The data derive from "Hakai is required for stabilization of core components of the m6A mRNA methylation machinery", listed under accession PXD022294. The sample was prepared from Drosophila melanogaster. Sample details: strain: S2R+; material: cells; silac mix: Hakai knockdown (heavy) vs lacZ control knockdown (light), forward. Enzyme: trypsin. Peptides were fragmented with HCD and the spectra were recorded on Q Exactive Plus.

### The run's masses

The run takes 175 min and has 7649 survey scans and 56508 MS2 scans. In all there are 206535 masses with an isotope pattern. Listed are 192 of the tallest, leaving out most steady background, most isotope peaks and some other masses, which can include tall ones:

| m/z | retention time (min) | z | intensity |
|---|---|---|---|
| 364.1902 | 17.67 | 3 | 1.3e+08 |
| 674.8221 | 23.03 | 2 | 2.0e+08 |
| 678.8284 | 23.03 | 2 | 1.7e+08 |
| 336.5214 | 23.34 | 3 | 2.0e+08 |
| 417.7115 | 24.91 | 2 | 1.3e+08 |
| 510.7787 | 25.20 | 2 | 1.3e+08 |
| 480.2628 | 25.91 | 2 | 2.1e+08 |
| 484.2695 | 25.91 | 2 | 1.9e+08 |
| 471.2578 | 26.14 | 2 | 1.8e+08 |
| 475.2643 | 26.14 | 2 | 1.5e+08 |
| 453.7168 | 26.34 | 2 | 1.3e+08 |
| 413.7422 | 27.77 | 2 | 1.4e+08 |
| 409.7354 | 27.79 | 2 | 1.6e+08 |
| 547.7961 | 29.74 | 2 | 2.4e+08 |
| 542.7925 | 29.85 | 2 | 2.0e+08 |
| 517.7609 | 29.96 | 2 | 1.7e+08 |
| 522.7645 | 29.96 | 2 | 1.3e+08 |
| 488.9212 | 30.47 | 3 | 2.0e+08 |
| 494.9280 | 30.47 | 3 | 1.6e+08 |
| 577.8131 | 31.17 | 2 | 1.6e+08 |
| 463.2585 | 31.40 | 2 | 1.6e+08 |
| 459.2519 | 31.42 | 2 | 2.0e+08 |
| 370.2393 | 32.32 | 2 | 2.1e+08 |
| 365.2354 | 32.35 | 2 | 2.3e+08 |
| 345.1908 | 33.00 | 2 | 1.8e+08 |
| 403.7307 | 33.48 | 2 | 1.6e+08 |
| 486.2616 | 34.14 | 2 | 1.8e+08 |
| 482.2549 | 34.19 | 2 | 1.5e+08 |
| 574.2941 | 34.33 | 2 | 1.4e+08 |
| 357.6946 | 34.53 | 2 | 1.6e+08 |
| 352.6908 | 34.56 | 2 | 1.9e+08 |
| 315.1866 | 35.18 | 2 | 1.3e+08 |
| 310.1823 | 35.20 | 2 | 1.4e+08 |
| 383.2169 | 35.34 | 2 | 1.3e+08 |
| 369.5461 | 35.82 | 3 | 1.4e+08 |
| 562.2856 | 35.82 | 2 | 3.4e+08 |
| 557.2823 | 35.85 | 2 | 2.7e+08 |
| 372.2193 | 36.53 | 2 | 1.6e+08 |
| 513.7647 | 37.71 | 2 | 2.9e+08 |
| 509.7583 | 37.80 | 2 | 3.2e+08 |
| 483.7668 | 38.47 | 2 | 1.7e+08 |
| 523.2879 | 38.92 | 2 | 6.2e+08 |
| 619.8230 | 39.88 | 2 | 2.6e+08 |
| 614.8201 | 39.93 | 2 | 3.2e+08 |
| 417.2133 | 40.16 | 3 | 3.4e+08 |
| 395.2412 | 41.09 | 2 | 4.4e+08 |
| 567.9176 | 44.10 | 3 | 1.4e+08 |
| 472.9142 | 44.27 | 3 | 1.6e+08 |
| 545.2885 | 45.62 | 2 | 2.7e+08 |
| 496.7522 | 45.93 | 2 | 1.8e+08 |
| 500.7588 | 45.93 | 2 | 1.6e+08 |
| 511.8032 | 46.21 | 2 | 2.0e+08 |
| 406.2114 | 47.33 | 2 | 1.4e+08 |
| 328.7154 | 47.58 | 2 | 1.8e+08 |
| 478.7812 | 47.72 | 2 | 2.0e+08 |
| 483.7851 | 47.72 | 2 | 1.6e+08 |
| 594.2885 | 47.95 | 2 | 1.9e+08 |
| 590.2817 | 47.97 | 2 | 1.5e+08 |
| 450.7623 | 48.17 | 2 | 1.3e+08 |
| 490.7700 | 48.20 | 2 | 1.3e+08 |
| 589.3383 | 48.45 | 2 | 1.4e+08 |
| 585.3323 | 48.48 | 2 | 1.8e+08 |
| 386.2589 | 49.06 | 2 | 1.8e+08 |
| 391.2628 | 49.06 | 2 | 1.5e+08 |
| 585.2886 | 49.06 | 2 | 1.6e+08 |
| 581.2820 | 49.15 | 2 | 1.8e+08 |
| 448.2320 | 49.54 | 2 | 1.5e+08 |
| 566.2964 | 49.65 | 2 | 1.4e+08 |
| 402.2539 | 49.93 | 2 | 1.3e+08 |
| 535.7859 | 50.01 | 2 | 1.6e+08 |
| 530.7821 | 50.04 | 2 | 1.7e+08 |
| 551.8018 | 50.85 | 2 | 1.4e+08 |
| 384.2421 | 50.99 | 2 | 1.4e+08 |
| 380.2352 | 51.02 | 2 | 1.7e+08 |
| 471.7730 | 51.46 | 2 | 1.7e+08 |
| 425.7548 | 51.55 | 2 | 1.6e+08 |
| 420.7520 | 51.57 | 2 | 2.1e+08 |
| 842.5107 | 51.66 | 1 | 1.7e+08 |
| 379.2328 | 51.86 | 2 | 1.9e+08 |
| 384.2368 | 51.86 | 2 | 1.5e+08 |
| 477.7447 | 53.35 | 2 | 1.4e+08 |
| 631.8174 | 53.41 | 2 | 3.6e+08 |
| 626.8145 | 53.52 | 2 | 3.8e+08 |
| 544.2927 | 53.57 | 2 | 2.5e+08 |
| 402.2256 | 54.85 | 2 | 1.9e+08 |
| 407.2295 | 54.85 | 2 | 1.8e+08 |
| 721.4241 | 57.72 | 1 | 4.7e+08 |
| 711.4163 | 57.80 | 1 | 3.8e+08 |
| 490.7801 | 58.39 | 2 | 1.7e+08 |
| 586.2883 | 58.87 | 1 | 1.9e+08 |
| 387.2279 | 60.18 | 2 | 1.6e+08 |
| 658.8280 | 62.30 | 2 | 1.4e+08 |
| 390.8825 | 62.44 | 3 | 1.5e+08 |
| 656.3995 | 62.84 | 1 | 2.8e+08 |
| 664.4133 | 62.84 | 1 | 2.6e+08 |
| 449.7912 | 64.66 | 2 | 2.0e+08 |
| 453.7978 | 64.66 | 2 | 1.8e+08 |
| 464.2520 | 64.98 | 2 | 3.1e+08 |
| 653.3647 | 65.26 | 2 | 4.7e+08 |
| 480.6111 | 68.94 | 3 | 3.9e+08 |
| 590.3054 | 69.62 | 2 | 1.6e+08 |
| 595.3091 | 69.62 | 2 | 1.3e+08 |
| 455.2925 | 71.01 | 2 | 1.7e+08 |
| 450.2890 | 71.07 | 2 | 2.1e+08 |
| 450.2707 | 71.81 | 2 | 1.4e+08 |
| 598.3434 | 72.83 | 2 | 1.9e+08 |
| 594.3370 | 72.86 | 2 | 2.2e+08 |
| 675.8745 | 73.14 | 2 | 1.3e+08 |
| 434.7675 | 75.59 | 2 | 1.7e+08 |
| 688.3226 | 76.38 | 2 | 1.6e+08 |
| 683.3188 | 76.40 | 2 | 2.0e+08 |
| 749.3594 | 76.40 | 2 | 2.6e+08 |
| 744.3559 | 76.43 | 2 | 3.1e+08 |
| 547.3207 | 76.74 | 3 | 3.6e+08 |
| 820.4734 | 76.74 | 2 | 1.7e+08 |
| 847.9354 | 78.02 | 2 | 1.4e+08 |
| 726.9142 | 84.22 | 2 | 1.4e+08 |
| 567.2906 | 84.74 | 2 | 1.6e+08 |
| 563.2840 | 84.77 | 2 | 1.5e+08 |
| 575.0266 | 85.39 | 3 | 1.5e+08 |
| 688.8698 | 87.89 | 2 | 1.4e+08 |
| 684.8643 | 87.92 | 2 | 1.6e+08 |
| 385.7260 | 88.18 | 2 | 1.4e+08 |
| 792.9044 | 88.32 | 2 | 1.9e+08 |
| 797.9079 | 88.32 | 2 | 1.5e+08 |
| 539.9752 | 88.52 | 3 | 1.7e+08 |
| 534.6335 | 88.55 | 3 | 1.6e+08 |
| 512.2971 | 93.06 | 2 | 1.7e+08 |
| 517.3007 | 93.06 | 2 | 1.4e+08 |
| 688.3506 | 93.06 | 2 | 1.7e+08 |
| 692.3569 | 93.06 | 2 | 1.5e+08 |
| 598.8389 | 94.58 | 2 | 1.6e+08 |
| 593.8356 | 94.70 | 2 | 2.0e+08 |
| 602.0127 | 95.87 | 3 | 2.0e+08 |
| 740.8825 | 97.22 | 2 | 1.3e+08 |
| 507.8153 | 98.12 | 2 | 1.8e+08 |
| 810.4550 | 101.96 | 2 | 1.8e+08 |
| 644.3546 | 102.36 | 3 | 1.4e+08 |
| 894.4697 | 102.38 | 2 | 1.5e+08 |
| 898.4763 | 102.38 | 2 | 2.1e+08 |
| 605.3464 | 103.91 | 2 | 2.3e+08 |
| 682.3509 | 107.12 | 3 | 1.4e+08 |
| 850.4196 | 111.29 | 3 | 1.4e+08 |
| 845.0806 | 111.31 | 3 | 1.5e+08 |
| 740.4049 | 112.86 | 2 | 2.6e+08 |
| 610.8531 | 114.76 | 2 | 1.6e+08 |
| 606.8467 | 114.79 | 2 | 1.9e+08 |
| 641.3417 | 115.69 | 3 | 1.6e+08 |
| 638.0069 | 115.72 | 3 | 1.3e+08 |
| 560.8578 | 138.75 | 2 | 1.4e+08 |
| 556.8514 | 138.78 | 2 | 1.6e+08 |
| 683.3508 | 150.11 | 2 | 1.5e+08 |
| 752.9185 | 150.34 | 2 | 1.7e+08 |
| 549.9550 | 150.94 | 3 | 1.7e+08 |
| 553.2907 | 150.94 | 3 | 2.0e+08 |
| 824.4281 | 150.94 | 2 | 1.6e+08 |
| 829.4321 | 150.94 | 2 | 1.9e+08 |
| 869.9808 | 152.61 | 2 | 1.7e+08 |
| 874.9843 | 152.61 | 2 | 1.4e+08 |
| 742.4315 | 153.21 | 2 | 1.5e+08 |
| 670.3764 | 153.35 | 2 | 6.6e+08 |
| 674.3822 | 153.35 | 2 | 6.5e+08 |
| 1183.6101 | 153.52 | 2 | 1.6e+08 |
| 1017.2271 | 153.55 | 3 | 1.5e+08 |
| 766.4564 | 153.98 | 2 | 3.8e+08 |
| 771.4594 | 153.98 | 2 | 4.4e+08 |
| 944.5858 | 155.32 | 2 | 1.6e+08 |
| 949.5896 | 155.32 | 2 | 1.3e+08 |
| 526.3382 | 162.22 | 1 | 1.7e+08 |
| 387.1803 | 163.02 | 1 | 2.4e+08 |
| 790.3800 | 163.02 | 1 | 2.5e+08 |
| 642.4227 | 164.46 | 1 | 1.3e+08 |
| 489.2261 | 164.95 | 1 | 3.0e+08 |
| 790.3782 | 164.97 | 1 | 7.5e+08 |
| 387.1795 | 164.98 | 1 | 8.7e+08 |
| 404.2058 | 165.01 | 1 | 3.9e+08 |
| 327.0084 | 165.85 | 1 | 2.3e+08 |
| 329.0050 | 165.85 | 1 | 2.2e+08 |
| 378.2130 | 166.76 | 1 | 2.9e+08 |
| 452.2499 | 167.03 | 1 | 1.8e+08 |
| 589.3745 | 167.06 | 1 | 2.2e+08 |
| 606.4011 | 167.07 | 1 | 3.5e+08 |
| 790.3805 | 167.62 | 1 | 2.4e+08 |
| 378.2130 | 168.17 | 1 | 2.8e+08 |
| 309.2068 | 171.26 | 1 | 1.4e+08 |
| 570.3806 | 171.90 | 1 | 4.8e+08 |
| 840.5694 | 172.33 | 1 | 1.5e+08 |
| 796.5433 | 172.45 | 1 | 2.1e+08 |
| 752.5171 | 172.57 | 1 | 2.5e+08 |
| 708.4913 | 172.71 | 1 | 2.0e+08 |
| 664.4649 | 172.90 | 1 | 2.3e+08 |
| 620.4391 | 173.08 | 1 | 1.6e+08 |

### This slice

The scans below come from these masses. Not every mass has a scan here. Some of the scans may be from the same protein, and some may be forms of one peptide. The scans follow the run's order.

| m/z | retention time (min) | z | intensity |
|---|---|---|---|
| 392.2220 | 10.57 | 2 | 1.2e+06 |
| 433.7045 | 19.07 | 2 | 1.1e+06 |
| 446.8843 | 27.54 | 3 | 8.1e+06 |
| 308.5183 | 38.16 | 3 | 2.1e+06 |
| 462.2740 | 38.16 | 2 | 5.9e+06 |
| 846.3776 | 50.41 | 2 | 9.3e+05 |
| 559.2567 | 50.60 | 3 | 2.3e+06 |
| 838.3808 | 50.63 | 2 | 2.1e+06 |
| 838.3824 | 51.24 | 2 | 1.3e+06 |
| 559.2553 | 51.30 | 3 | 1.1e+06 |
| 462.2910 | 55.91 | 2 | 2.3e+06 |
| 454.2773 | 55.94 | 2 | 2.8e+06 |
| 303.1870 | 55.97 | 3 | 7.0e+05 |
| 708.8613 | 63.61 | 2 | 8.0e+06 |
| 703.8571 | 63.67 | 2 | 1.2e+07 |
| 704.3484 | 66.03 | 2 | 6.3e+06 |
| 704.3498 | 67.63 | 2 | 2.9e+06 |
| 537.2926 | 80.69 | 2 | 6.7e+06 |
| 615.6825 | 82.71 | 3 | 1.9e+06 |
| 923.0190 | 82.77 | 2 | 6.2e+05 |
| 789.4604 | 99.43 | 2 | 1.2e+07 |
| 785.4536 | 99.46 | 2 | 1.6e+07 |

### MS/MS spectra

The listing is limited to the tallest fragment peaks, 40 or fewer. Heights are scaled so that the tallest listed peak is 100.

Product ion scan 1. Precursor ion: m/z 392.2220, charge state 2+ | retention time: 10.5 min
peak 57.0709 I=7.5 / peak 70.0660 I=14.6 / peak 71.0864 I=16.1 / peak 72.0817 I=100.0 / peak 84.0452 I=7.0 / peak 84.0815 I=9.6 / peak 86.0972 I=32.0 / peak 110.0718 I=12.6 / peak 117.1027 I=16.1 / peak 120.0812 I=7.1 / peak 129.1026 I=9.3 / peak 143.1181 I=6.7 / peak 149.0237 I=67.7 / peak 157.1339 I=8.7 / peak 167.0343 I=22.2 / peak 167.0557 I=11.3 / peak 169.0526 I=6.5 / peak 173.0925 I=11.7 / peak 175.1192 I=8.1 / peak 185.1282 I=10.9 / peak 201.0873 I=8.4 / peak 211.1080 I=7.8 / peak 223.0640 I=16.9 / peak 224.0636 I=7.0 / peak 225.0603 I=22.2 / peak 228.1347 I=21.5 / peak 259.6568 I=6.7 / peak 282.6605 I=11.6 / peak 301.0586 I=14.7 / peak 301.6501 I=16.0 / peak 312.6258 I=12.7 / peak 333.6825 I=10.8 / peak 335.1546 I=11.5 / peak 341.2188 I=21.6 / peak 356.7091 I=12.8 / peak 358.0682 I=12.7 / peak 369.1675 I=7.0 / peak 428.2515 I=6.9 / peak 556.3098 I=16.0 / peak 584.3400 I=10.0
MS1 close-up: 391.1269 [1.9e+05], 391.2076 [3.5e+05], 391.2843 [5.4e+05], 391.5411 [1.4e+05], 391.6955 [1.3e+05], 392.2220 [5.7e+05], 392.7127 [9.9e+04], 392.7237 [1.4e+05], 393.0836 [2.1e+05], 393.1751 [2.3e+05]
Best candidate: VQQSPPK
Certainty: 0.98
Protein: Phosphoacetylglucosamine mutase (nst, Q9VTZ4)
Ion assignments:
* 341.22 = y3
* 428.25 = y4
* 556.31 = y5
* 228.13 = b2
* 129.10 = y1-H2O
* 333.68 = y6-H2O 2+
* 211.11 = b2-NH3
* 70.07 = imm P
* 72.08 = imm V
* 84.05 = imm Q-NH3
* 84.08 = imm K-NH3

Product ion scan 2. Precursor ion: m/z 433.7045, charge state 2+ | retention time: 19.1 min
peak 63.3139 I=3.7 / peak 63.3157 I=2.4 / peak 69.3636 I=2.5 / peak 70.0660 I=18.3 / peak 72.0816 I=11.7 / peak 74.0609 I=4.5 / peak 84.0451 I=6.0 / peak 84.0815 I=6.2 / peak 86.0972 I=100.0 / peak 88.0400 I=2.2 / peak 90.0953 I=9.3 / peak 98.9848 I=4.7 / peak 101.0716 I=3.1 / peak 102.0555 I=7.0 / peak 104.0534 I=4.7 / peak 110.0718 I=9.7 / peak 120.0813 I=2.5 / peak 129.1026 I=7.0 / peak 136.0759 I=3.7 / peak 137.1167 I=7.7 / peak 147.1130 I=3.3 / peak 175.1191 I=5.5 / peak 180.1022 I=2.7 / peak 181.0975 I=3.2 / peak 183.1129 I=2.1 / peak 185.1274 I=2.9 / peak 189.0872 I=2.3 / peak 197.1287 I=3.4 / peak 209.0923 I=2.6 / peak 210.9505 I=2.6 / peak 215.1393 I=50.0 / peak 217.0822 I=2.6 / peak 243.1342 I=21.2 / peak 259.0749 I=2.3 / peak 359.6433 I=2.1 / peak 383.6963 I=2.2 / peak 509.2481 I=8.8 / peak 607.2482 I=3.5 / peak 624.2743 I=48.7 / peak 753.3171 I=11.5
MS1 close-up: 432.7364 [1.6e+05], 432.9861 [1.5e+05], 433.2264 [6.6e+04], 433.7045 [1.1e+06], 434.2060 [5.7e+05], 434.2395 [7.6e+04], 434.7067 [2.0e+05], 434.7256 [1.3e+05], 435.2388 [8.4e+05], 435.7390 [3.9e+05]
Best candidate: LEN(+0.98)GNYR
Certainty: 0.95
Protein: Phosphoacetylglucosamine mutase (nst, Q9VTZ4)
Ion assignments:
* 175.12 = y1
* 509.25 = y4
* 624.27 = y5
* 753.32 = y6
* 243.13 = b2
* 607.25 = y5-NH3
* 215.14 = a2
* 84.05 = imm E-H2O
* 86.10 = imm L/I
* 102.06 = imm E
* 136.08 = imm Y

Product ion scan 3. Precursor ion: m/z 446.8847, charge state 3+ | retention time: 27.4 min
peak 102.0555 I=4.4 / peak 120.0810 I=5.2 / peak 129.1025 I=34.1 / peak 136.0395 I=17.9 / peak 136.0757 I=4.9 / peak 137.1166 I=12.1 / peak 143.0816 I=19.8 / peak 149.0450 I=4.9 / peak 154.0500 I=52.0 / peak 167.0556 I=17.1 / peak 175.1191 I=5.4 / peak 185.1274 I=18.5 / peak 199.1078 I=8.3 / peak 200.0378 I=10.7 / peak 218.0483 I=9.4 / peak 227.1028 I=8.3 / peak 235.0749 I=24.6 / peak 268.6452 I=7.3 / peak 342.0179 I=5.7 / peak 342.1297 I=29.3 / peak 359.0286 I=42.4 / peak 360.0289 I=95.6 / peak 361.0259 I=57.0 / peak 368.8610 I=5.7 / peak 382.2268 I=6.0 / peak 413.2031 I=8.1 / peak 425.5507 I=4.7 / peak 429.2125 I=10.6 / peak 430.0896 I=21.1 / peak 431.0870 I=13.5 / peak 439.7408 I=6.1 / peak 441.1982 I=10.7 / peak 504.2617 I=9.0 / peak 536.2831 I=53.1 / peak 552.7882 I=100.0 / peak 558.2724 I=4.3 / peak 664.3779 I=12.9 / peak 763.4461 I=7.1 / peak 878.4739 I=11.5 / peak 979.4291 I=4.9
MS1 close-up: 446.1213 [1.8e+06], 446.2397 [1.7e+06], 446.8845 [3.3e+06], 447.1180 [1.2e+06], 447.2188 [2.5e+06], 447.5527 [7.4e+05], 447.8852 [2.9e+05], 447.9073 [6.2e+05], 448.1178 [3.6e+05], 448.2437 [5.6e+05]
Best candidate: SM(+15.99)PEDVKPYTR
Certainty: 0.99
Protein: Phosphoacetylglucosamine mutase (nst, Q9VTZ4)
Ion assignments:
* 175.12 = y1
* 536.28 = y4
* 268.65 = y4 2+
* 664.38 = y5
* 763.45 = y6
* 382.23 = y6 2+
* 878.47 = y7
* 439.74 = y7 2+
* 504.26 = y8 2+
* 552.79 = y9 2+
* 368.86 = y9 3+
* 235.07 = b2
* 425.55 = precursor-CH4SO 3+
* 342.13 = int. PED
* 441.20 = int. PEDV
* 102.06 = imm E
* 136.08 = imm Y

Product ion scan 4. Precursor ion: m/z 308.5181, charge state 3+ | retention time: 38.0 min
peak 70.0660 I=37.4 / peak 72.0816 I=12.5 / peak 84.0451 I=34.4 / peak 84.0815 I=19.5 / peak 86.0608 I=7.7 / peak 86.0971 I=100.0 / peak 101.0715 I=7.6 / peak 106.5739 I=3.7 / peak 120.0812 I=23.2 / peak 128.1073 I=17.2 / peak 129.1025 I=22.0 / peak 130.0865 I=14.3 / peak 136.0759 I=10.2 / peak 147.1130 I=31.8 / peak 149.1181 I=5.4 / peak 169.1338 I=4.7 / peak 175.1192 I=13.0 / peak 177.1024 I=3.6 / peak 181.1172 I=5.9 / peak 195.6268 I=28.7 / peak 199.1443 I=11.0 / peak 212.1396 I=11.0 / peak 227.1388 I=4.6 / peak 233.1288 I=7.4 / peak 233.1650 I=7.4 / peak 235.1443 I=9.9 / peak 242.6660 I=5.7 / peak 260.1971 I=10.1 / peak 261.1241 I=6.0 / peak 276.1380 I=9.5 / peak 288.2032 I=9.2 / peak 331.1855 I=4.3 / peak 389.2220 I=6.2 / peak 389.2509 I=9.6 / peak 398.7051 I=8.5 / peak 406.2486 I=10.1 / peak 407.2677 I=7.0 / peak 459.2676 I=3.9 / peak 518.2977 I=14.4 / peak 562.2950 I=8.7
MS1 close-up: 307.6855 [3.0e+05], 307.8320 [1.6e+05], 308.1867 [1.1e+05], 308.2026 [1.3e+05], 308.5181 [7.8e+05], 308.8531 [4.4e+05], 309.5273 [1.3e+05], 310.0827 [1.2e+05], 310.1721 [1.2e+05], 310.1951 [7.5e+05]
Best candidate: KM(+15.99)LQFIK
Certainty: 0.99
Protein: Phosphoacetylglucosamine mutase (nst, Q9VTZ4)
Ion assignments:
* 147.11 = y1
* 260.20 = y2
* 407.27 = y3
* 276.14 = b2
* 389.22 = b3
* 129.10 = y1-H2O
* 130.09 = y1-NH3
* 518.30 = y4-NH3
* 212.14 = b2-CH4SO
* 84.05 = imm Q-NH3
* 84.08 = imm K-NH3
* 86.10 = imm L/I
* 101.07 = imm Q
* 120.08 = imm F

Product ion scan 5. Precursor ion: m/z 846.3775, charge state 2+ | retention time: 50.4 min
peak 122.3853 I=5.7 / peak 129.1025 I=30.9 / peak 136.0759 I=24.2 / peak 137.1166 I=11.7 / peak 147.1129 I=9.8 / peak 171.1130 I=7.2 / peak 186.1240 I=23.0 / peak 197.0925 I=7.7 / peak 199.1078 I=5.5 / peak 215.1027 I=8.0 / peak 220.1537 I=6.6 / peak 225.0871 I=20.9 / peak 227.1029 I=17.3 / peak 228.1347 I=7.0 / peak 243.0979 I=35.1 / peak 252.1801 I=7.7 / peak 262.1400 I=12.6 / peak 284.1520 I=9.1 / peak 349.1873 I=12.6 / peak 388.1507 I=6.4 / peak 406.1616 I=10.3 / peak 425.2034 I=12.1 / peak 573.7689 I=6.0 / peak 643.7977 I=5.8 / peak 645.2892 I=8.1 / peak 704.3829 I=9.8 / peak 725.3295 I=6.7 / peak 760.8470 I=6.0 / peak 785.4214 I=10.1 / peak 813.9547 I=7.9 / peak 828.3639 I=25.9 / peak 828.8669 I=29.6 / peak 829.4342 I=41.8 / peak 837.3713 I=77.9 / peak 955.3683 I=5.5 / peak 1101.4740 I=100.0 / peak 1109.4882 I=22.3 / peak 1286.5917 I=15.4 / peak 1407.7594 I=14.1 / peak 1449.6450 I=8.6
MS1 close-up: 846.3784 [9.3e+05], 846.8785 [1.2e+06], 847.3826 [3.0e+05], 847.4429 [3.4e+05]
Best candidate: (+42.01)-EAYGKPTEEGYYDK
Certainty: 0.70
Protein: Phosphoacetylglucosamine mutase (nst, Q9VTZ4), if the peptide is right
Ion assignments:
* 147.11 = y1
* 262.14 = y2
* 425.20 = y3
* 645.29 = y5
* 1101.47 = y9
* 1286.59 = y11
* 643.80 = y11 2+
* 1449.65 = y12
* 725.33 = y12 2+
* 760.85 = y13 2+
* 243.10 = b2
* 406.16 = b3
* 129.10 = y1-H2O
* 225.09 = b2-H2O
* 388.15 = b3-H2O
* 215.10 = a2
* 837.37 = precursor-H2O 2+
* 171.11 = int. PT-CO
* 186.12 = int. GK
* 199.11 = int. PT
* 349.19 = int. YGK
* 136.08 = imm Y

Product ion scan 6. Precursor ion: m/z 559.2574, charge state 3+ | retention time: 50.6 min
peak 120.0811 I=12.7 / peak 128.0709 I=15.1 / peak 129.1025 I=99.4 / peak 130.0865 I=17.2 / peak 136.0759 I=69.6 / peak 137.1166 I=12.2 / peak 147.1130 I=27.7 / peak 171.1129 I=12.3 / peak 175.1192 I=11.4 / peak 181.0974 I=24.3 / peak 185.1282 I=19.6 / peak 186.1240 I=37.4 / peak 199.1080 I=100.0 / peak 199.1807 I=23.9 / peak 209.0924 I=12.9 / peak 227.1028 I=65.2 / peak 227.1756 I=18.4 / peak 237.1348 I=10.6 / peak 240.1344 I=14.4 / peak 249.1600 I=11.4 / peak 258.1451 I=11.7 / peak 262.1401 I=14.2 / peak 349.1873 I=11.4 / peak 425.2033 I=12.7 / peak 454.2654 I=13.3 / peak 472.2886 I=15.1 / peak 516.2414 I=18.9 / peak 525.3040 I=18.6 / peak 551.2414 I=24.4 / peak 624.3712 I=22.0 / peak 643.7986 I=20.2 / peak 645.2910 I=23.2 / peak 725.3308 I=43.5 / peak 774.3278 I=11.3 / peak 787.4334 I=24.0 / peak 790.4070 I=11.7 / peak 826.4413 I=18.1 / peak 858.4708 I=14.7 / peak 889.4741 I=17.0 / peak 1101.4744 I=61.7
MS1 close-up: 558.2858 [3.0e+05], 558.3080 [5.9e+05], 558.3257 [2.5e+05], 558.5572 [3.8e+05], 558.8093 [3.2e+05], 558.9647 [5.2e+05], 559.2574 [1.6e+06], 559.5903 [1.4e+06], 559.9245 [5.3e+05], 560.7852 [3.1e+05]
Best candidate: (+26.02)-EAYGKPTEEGYYDK
Certainty: 0.85
Protein: Phosphoacetylglucosamine mutase (nst, Q9VTZ4)
Ion assignments:
* 147.11 = y1
* 262.14 = y2
* 425.20 = y3
* 645.29 = y5
* 774.33 = y6
* 1101.47 = y9
* 551.24 = y9 2+
* 643.80 = y11 2+
* 725.33 = y12 2+
* 227.10 = b2
* 516.24 = b9 2+
* 129.10 = y1-H2O
* 130.09 = y1-NH3
* 209.09 = b2-H2O
* 128.07 = a1
* 199.11 = a2
* 186.12 = int. GK
* 349.19 = int. YGK
* 136.08 = imm Y

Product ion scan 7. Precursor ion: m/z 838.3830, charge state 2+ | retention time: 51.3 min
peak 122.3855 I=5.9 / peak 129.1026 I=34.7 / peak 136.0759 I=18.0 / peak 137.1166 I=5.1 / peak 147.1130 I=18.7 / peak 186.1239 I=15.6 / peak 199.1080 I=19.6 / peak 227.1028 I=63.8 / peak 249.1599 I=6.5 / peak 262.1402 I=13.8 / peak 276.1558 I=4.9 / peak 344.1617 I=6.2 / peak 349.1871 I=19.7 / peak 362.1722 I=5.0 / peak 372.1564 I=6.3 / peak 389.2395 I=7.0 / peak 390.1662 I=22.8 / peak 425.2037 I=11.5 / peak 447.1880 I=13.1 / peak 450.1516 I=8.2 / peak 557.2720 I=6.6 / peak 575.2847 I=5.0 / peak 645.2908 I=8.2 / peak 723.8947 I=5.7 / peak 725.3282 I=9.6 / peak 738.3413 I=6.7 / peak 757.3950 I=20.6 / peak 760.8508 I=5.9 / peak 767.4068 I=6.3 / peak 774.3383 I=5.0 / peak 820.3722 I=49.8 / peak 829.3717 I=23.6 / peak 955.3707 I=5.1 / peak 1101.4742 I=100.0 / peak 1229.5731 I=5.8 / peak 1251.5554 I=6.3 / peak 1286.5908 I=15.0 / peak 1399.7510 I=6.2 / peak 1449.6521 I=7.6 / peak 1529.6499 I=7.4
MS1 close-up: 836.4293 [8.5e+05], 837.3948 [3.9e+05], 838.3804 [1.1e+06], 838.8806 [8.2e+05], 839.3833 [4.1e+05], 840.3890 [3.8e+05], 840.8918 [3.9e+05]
Same neutral mass as scan 6, at another charge. Recurring here: scan 6's b2, y1, y2, y3, y5, y6, y9 and y12 2+.
Best candidate: (+26.02)-EAYGKPTEEGYYDK
Certainty: 0.85
Protein: Phosphoacetylglucosamine mutase (nst, Q9VTZ4)
Ion assignments:
* 147.11 = y1
* 262.14 = y2
* 425.20 = y3
* 645.29 = y5
* 774.34 = y6
* 1101.47 = y9
* 1229.57 = y10
* 1286.59 = y11
* 1449.65 = y12
* 725.33 = y12 2+
* 760.85 = y13 2+
* 227.10 = b2
* 390.17 = b3
* 447.19 = b4
* 575.28 = b5
* 1251.56 = b11
* 1529.65 = b13
* 129.10 = y1-H2O
* 372.16 = b3-H2O
* 557.27 = b5-H2O
* 199.11 = a2
* 362.17 = a3
* 829.37 = precursor-H2O 2+
* 186.12 = int. GK
* 349.19 = int. YGK
* 136.08 = imm Y

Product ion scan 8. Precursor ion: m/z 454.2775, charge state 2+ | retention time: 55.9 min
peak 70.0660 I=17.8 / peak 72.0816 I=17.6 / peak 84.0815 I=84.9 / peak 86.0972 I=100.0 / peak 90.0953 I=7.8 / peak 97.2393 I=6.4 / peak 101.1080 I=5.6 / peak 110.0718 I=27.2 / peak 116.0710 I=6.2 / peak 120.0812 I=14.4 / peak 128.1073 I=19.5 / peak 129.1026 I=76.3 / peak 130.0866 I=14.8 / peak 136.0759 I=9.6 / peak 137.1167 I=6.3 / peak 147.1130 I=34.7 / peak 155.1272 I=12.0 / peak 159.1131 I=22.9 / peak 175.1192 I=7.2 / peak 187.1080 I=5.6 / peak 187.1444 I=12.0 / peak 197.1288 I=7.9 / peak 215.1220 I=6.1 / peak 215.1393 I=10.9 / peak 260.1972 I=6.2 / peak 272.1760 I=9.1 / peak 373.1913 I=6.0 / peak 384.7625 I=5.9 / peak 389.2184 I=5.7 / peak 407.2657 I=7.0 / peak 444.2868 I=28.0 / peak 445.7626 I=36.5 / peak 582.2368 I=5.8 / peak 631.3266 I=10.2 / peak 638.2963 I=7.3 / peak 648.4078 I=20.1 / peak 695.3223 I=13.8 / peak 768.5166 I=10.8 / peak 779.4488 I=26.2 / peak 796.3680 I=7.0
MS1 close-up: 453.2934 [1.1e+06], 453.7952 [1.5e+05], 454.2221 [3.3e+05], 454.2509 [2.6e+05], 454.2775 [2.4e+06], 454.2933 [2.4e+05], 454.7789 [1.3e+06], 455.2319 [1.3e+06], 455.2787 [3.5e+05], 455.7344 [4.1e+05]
Relative to scan 4, this peptide measures about 15.99 Da lighter. Recurring here: that scan's y1, y2 and y3.
Best candidate: KMLQFIK
Certainty: 0.99
Protein: Phosphoacetylglucosamine mutase (nst, Q9VTZ4)
Ion assignments:
* 147.11 = y1
* 260.20 = y2
* 407.27 = y3
* 648.41 = y5
* 779.45 = y6
* 129.10 = y1-H2O
* 130.09 = y1-NH3
* 631.33 = b5-NH3
* 101.11 = a1
* 445.76 = precursor-NH3 2+
* 373.19 = int. MLQ
* 389.22 = int. LQF
* 84.08 = imm K-NH3
* 86.10 = imm L/I
* 120.08 = imm F

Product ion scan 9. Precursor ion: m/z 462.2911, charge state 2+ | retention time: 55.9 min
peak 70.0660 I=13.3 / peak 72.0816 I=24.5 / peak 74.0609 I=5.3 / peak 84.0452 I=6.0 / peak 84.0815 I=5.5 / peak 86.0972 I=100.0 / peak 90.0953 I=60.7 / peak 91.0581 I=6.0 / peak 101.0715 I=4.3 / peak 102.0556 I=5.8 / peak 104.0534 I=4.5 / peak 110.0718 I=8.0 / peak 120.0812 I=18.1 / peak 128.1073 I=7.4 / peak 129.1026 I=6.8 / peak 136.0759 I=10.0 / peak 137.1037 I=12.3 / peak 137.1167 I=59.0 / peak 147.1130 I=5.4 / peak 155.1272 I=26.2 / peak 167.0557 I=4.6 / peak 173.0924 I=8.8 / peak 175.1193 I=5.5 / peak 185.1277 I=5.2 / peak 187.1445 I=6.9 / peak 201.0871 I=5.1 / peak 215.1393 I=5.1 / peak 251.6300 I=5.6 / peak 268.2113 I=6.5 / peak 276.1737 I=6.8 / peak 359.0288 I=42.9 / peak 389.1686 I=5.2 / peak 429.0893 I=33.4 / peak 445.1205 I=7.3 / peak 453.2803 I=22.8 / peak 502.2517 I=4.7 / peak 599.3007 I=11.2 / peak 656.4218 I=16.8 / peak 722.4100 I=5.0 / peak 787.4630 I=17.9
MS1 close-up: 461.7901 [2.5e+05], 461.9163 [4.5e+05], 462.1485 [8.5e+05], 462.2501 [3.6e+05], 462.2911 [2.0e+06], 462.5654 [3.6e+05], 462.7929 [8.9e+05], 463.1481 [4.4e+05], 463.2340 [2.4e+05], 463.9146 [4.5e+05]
Best candidate: K(+8.01)MLQFIK(+8.01)
Certainty: 0.70
Protein: Phosphoacetylglucosamine mutase (nst, Q9VTZ4), if the peptide is right
Ion assignments:
* 155.13 = y1
* 268.21 = y2
* 656.42 = y5
* 787.46 = y6
* 137.12 = y1-H2O
* 453.28 = precursor-H2O 2+
* 84.05 = imm Q-NH3
* 86.10 = imm L/I
* 101.07 = imm Q
* 104.05 = imm M
* 120.08 = imm F

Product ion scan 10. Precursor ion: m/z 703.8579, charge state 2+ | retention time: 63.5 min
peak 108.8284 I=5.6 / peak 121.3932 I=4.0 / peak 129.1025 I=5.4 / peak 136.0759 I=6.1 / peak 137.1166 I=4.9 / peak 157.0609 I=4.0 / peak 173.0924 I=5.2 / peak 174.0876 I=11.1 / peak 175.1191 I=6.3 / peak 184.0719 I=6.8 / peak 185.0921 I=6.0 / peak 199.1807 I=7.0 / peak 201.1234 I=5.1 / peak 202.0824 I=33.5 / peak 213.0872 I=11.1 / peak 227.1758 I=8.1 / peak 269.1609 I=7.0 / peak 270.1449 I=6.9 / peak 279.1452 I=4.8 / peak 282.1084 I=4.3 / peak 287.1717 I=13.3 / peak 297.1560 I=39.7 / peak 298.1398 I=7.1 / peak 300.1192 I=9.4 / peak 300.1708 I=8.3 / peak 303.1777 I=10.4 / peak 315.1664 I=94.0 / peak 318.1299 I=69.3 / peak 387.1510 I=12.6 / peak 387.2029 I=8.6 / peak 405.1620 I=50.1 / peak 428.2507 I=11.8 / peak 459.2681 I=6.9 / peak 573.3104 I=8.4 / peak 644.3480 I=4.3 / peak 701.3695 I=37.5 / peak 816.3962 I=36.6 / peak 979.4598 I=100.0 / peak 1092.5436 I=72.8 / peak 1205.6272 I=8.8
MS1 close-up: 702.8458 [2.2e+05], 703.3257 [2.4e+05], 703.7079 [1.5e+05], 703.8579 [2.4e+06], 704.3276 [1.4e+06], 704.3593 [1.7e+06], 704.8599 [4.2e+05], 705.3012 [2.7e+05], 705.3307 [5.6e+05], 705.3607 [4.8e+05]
Best candidate: NSIIYDGANGVGAR
Certainty: 0.99
Protein: Phosphoacetylglucosamine mutase (nst, Q9VTZ4)
Ion assignments:
* 175.12 = y1
* 303.18 = y3
* 459.27 = y5
* 573.31 = y6
* 644.35 = y7
* 701.37 = y8
* 816.40 = y9
* 979.46 = y10
* 1092.54 = y11
* 1205.63 = y12
* 202.08 = b2
* 315.17 = b3
* 428.25 = b4
* 184.07 = b2-H2O
* 297.16 = b3-H2O
* 298.14 = b3-NH3
* 174.09 = a2
* 287.17 = a3
* 199.18 = int. II-CO
* 201.12 = int. SI
* 227.18 = int. II
* 136.08 = imm Y

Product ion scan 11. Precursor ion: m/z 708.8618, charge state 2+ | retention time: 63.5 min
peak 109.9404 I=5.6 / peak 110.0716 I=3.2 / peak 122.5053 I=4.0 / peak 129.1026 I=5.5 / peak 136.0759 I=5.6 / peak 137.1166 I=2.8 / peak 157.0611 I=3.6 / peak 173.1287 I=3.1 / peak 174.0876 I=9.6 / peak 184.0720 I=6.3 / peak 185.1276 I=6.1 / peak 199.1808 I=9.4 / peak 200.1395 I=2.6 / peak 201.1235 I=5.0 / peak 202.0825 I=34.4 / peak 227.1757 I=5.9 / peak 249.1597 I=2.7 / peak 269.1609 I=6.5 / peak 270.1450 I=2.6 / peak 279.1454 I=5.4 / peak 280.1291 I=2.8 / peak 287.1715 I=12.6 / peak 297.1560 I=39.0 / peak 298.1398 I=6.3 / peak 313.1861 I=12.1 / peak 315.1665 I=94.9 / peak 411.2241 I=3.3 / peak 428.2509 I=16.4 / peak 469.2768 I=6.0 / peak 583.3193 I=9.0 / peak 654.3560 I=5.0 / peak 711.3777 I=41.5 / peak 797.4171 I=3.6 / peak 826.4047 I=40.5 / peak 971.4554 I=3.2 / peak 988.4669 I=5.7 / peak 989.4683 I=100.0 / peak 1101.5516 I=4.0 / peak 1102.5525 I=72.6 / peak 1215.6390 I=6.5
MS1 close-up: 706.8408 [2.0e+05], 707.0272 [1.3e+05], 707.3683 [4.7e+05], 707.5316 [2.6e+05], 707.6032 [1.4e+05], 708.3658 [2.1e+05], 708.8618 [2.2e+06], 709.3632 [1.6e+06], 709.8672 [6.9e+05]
Against scan 10, the neutral mass is about 10.01 Da heavier. Recurring here: scan 10's b2, b3 and b4. Moved by the same mass: that scan's y1 to 185.13, y3 to 313.19, y5 to 469.28, y6 to 583.32, y7 to 654.36.
Best candidate: NSIIYDGANGVGAR(+10.01)
Certainty: 0.99
Protein: Phosphoacetylglucosamine mutase (nst, Q9VTZ4)
Ion assignments:
* 185.13 = y1
* 313.19 = y3
* 469.28 = y5
* 583.32 = y6
* 654.36 = y7
* 711.38 = y8
* 826.40 = y9
* 989.47 = y10
* 1102.55 = y11
* 1215.64 = y12
* 202.08 = b2
* 315.17 = b3
* 428.25 = b4
* 971.46 = y10-H2O
* 184.07 = b2-H2O
* 297.16 = b3-H2O
* 298.14 = b3-NH3
* 411.22 = b4-NH3
* 174.09 = a2
* 287.17 = a3
* 173.13 = int. SI-CO
* 199.18 = int. II-CO
* 201.12 = int. SI
* 227.18 = int. II
* 136.08 = imm Y

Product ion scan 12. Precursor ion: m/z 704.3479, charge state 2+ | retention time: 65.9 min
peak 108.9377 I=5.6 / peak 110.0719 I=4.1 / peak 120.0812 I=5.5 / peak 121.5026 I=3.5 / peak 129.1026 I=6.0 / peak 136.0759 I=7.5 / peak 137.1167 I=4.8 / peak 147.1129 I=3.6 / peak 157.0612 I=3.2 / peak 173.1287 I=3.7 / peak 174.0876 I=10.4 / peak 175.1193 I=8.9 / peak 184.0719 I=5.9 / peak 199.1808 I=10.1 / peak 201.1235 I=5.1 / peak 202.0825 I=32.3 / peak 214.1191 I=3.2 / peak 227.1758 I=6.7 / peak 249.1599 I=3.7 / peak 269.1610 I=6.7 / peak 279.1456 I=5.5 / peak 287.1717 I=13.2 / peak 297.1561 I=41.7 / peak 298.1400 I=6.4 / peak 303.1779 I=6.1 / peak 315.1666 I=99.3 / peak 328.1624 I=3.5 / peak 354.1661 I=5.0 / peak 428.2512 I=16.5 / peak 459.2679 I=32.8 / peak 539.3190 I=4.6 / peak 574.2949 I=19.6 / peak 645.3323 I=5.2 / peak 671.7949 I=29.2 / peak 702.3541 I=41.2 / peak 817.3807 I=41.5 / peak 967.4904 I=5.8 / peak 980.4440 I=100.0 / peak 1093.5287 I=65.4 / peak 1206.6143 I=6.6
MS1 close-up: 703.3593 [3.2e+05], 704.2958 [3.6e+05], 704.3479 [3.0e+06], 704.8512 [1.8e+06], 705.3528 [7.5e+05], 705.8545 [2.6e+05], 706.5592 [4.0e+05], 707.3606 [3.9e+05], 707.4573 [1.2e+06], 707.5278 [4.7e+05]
Relative to scan 10, this peptide measures about 0.98 Da heavier. Recurring here: scan 10's b2, b3, b4, y1, y3 and y5. Moved by the same mass: scan 10's y6 to 574.29, y7 to 645.33, y8 to 702.35, y9 to 817.38, y10 to 980.44.
Best candidate: NSIIYDGAN(+0.98)GVGAR
Certainty: 0.99
Protein: Phosphoacetylglucosamine mutase (nst, Q9VTZ4)
Ion assignments:
* 175.12 = y1
* 303.18 = y3
* 459.27 = y5
* 574.29 = y6
* 645.33 = y7
* 702.35 = y8
* 817.38 = y9
* 980.44 = y10
* 1093.53 = y11
* 1206.61 = y12
* 202.08 = b2
* 315.17 = b3
* 428.25 = b4
* 184.07 = b2-H2O
* 297.16 = b3-H2O
* 298.14 = b3-NH3
* 174.09 = a2
* 287.17 = a3
* 173.13 = int. SI-CO
* 199.18 = int. II-CO
* 201.12 = int. SI
* 214.12 = int. GVG
* 227.18 = int. II
* 136.08 = imm Y

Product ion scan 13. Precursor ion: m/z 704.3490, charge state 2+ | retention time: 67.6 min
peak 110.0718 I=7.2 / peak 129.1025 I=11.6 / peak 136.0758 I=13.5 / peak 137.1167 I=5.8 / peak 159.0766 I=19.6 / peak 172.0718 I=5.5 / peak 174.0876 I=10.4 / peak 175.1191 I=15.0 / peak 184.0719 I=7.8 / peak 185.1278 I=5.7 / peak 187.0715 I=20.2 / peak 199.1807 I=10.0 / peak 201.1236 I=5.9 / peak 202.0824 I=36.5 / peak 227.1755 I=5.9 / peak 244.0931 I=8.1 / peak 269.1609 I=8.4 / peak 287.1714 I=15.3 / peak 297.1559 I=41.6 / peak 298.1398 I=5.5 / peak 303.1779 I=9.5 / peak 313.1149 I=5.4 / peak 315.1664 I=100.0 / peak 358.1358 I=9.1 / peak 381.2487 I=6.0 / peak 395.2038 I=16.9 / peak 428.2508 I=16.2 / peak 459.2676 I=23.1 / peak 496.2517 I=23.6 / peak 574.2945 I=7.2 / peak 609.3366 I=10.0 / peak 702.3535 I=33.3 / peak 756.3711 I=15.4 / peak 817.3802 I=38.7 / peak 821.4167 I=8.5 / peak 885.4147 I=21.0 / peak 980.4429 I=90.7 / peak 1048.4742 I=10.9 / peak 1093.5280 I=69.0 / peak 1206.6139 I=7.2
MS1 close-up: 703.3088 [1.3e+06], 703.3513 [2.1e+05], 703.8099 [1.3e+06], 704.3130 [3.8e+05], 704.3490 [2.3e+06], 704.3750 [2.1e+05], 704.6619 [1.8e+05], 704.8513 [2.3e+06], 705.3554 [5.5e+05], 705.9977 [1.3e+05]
Same precursor as scan 12, but 2 min later. Recurring here: scan 12's y3, y5, y6, y8, y9, y10, y11 and y12.
Best candidate: NSIIYDGAN(+0.98)GVGAR
Certainty: 0.99
Protein: Phosphoacetylglucosamine mutase (nst, Q9VTZ4)
Ion assignments:
* 175.12 = y1
* 303.18 = y3
* 459.27 = y5
* 574.29 = y6
* 702.35 = y8
* 817.38 = y9
* 980.44 = y10
* 1093.53 = y11
* 1206.61 = y12
* 202.08 = b2
* 315.17 = b3
* 428.25 = b4
* 184.07 = b2-H2O
* 297.16 = b3-H2O
* 298.14 = b3-NH3
* 174.09 = a2
* 287.17 = a3
* 159.08 = int. AN(+0.98)-CO
* 187.07 = int. AN(+0.98)
* 199.18 = int. II-CO
* 201.12 = int. SI
* 227.18 = int. II
* 244.09 = int. DGA
* 136.08 = imm Y

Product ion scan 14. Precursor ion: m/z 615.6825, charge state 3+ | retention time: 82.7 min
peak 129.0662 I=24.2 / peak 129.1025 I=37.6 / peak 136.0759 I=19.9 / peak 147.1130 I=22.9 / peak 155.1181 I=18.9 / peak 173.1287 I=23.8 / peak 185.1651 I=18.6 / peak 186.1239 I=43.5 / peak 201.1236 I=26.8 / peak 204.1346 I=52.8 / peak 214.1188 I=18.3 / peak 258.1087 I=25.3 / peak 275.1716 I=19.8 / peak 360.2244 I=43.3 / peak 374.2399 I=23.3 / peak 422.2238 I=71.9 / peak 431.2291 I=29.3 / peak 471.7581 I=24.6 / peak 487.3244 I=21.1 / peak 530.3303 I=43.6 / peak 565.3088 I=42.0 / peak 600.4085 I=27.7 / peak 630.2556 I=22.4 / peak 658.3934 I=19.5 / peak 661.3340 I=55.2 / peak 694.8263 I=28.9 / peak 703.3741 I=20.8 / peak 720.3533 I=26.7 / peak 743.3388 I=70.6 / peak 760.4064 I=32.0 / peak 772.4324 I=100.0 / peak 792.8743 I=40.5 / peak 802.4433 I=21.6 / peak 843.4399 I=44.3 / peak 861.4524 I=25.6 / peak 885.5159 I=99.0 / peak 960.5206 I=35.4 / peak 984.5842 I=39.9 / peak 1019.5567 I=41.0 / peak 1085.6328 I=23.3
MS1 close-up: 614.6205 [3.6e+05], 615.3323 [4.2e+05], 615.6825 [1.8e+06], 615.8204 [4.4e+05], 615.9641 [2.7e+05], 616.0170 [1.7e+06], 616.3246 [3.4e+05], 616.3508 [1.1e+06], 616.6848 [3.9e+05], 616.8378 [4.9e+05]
Best candidate: M(+15.99)KGTLNVTVINQGIGVGK
Certainty: 0.99
Protein: Phosphoacetylglucosamine mutase (nst, Q9VTZ4)
Ion assignments:
* 147.11 = y1
* 204.13 = y2
* 360.22 = y4
* 530.33 = y6
* 658.39 = y7
* 772.43 = y8
* 885.52 = y9
* 984.58 = y10
* 1085.63 = y11
* 661.33 = b6
* 760.41 = b7
* 861.45 = b8
* 431.23 = b8 2+
* 960.52 = b9
* 129.10 = y1-H2O
* 186.12 = y2-H2O
* 843.44 = b8-H2O
* 422.22 = b8-H2O 2+
* 471.76 = b9-H2O 2+
* 173.13 = int. VT-CO
* 201.12 = int. VT
* 214.12 = int. NV

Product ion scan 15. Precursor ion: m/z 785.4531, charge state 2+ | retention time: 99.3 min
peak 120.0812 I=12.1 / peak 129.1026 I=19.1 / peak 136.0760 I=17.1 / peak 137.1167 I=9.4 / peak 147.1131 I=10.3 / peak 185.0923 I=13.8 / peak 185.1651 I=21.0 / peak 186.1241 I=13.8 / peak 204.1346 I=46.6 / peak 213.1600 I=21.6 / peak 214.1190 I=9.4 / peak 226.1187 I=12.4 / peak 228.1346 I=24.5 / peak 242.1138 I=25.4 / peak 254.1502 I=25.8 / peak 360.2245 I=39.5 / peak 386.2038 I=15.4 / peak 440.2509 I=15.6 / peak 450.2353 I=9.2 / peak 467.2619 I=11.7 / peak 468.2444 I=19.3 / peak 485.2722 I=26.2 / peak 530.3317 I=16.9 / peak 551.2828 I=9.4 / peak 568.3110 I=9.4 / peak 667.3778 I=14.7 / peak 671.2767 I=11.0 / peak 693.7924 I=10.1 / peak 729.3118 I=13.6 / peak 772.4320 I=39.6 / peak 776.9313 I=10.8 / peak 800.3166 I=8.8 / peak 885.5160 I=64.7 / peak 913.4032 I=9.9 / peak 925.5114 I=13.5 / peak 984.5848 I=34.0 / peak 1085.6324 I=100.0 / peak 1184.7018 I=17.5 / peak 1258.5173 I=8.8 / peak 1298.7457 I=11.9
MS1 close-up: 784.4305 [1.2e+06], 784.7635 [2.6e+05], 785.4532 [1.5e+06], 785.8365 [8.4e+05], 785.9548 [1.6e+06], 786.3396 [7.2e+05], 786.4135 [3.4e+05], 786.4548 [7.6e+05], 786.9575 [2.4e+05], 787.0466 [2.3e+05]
Compared with scan 14, this peptide measures about 275.13 Da lighter. The peaks in common include that scan's y1, y2, y4, y6, y8, y9, y10 and y11. Shifted by that mass: scan 14's b6 to 386.20 (b4 here), b7 to 485.27 (b5 here).
Best candidate: GTLNVTVINQGIGVGK
Certainty: 0.99
Protein: Phosphoacetylglucosamine mutase (nst, Q9VTZ4)
Ion assignments:
* 147.11 = y1
* 204.13 = y2
* 360.22 = y4
* 530.33 = y6
* 772.43 = y8
* 885.52 = y9
* 984.58 = y10
* 1085.63 = y11
* 1184.70 = y12
* 1298.75 = y13
* 386.20 = b4
* 485.27 = b5
* 129.10 = y1-H2O
* 186.12 = y2-H2O
* 254.15 = b3-H2O
* 467.26 = b5-H2O
* 468.24 = b5-NH3
* 568.31 = b6-H2O
* 667.38 = b7-H2O
* 185.17 = int. VI-CO
* 213.16 = int. VI
* 214.12 = int. NV
* 228.13 = int. LN

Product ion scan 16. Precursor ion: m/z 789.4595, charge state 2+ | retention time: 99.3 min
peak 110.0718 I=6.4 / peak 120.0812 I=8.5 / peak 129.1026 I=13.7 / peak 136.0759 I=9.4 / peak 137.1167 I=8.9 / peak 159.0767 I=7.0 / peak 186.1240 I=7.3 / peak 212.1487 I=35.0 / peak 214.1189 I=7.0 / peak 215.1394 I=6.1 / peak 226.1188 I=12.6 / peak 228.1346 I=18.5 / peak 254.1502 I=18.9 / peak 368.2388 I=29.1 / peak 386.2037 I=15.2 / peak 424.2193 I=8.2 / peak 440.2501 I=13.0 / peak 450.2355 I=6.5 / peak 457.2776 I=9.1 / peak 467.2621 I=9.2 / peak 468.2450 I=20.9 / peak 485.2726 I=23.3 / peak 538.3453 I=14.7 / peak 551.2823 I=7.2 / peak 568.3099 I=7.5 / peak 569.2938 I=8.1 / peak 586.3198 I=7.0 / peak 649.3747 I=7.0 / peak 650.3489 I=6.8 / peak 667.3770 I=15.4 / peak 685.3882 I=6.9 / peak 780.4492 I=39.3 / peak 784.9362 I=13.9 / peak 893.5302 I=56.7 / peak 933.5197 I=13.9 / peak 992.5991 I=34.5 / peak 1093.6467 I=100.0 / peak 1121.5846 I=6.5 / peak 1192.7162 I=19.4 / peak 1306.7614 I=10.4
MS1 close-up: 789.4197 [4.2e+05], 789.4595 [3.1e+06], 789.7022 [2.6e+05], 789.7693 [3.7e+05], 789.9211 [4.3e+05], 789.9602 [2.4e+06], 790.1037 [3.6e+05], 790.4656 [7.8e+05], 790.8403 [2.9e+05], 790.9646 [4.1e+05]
Against scan 15, this peptide measures about 8.01 Da heavier. Shared peaks include scan 15's b4 and b5. Shifted by that mass: that scan's y2 to 212.15, y4 to 368.24, y6 to 538.35, y8 to 780.45, y9 to 893.53.
Best candidate: GTLNVTVINQGIGVGK(+8.01)
Certainty: 0.99
Protein: Phosphoacetylglucosamine mutase (nst, Q9VTZ4)
Ion assignments:
* 212.15 = y2
* 368.24 = y4
* 538.35 = y6
* 780.45 = y8
* 893.53 = y9
* 992.60 = y10
* 1093.65 = y11
* 1192.72 = y12
* 1306.76 = y13
* 159.08 = b2
* 386.20 = b4
* 485.27 = b5
* 586.32 = b6
* 685.39 = b7
* 137.12 = y1-H2O
* 649.37 = y7-NH3
* 254.15 = b3-H2O
* 467.26 = b5-H2O
* 468.25 = b5-NH3
* 568.31 = b6-H2O
* 569.29 = b6-NH3
* 667.38 = b7-H2O
* 457.28 = a5
* 186.12 = int. NV-CO
* 214.12 = int. NV
* 215.14 = int. TL
* 228.13 = int. LN

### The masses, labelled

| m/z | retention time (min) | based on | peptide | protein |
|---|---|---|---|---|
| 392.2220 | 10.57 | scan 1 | VQQSPPK | nst |
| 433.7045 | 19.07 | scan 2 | LEN(+0.98)GNYR | nst |
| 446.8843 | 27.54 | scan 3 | SM(+15.99)PEDVKPYTR | nst |
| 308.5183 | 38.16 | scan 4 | KM(+15.99)LQFIK | nst |
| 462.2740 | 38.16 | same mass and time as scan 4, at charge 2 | KM(+15.99)LQFIK | nst |
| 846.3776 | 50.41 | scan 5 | (+42.01)-EAYGKPTEEGYYDK (uncertain) | nst, if the peptide is right |
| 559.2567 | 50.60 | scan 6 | (+26.02)-EAYGKPTEEGYYDK | nst |
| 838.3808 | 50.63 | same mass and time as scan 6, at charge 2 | (+26.02)-EAYGKPTEEGYYDK | nst |
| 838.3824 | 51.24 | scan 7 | (+26.02)-EAYGKPTEEGYYDK | nst |
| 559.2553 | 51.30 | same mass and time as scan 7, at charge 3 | (+26.02)-EAYGKPTEEGYYDK | nst |
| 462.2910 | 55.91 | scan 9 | K(+8.01)MLQFIK(+8.01) (uncertain) | nst, if the peptide is right |
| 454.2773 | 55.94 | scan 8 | KMLQFIK | nst |
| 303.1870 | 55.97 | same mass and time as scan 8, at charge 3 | KMLQFIK | nst |
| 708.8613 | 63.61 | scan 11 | NSIIYDGANGVGAR(+10.01) | nst |
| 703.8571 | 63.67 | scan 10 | NSIIYDGANGVGAR | nst |
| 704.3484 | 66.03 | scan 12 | NSIIYDGAN(+0.98)GVGAR | nst |
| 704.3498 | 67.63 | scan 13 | NSIIYDGAN(+0.98)GVGAR | nst |
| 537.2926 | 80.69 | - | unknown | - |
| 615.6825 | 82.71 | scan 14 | M(+15.99)KGTLNVTVINQGIGVGK | nst |
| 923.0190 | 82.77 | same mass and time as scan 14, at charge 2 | M(+15.99)KGTLNVTVINQGIGVGK | nst |
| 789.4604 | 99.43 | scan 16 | GTLNVTVINQGIGVGK(+8.01) | nst |
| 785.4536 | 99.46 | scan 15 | GTLNVTVINQGIGVGK | nst |

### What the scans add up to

- Scans 1, 2, 3, 4, 6, 7, 8, 10, 11, 12, 13, 14, 15 and 16: 8 peptides of Phosphoacetylglucosamine mutase (nst, Q9VTZ4). These scans cover residues 177-190, 203-230, 232-249 and 261-278 of its 549 residues. Scans 5 and 9 may belong here too.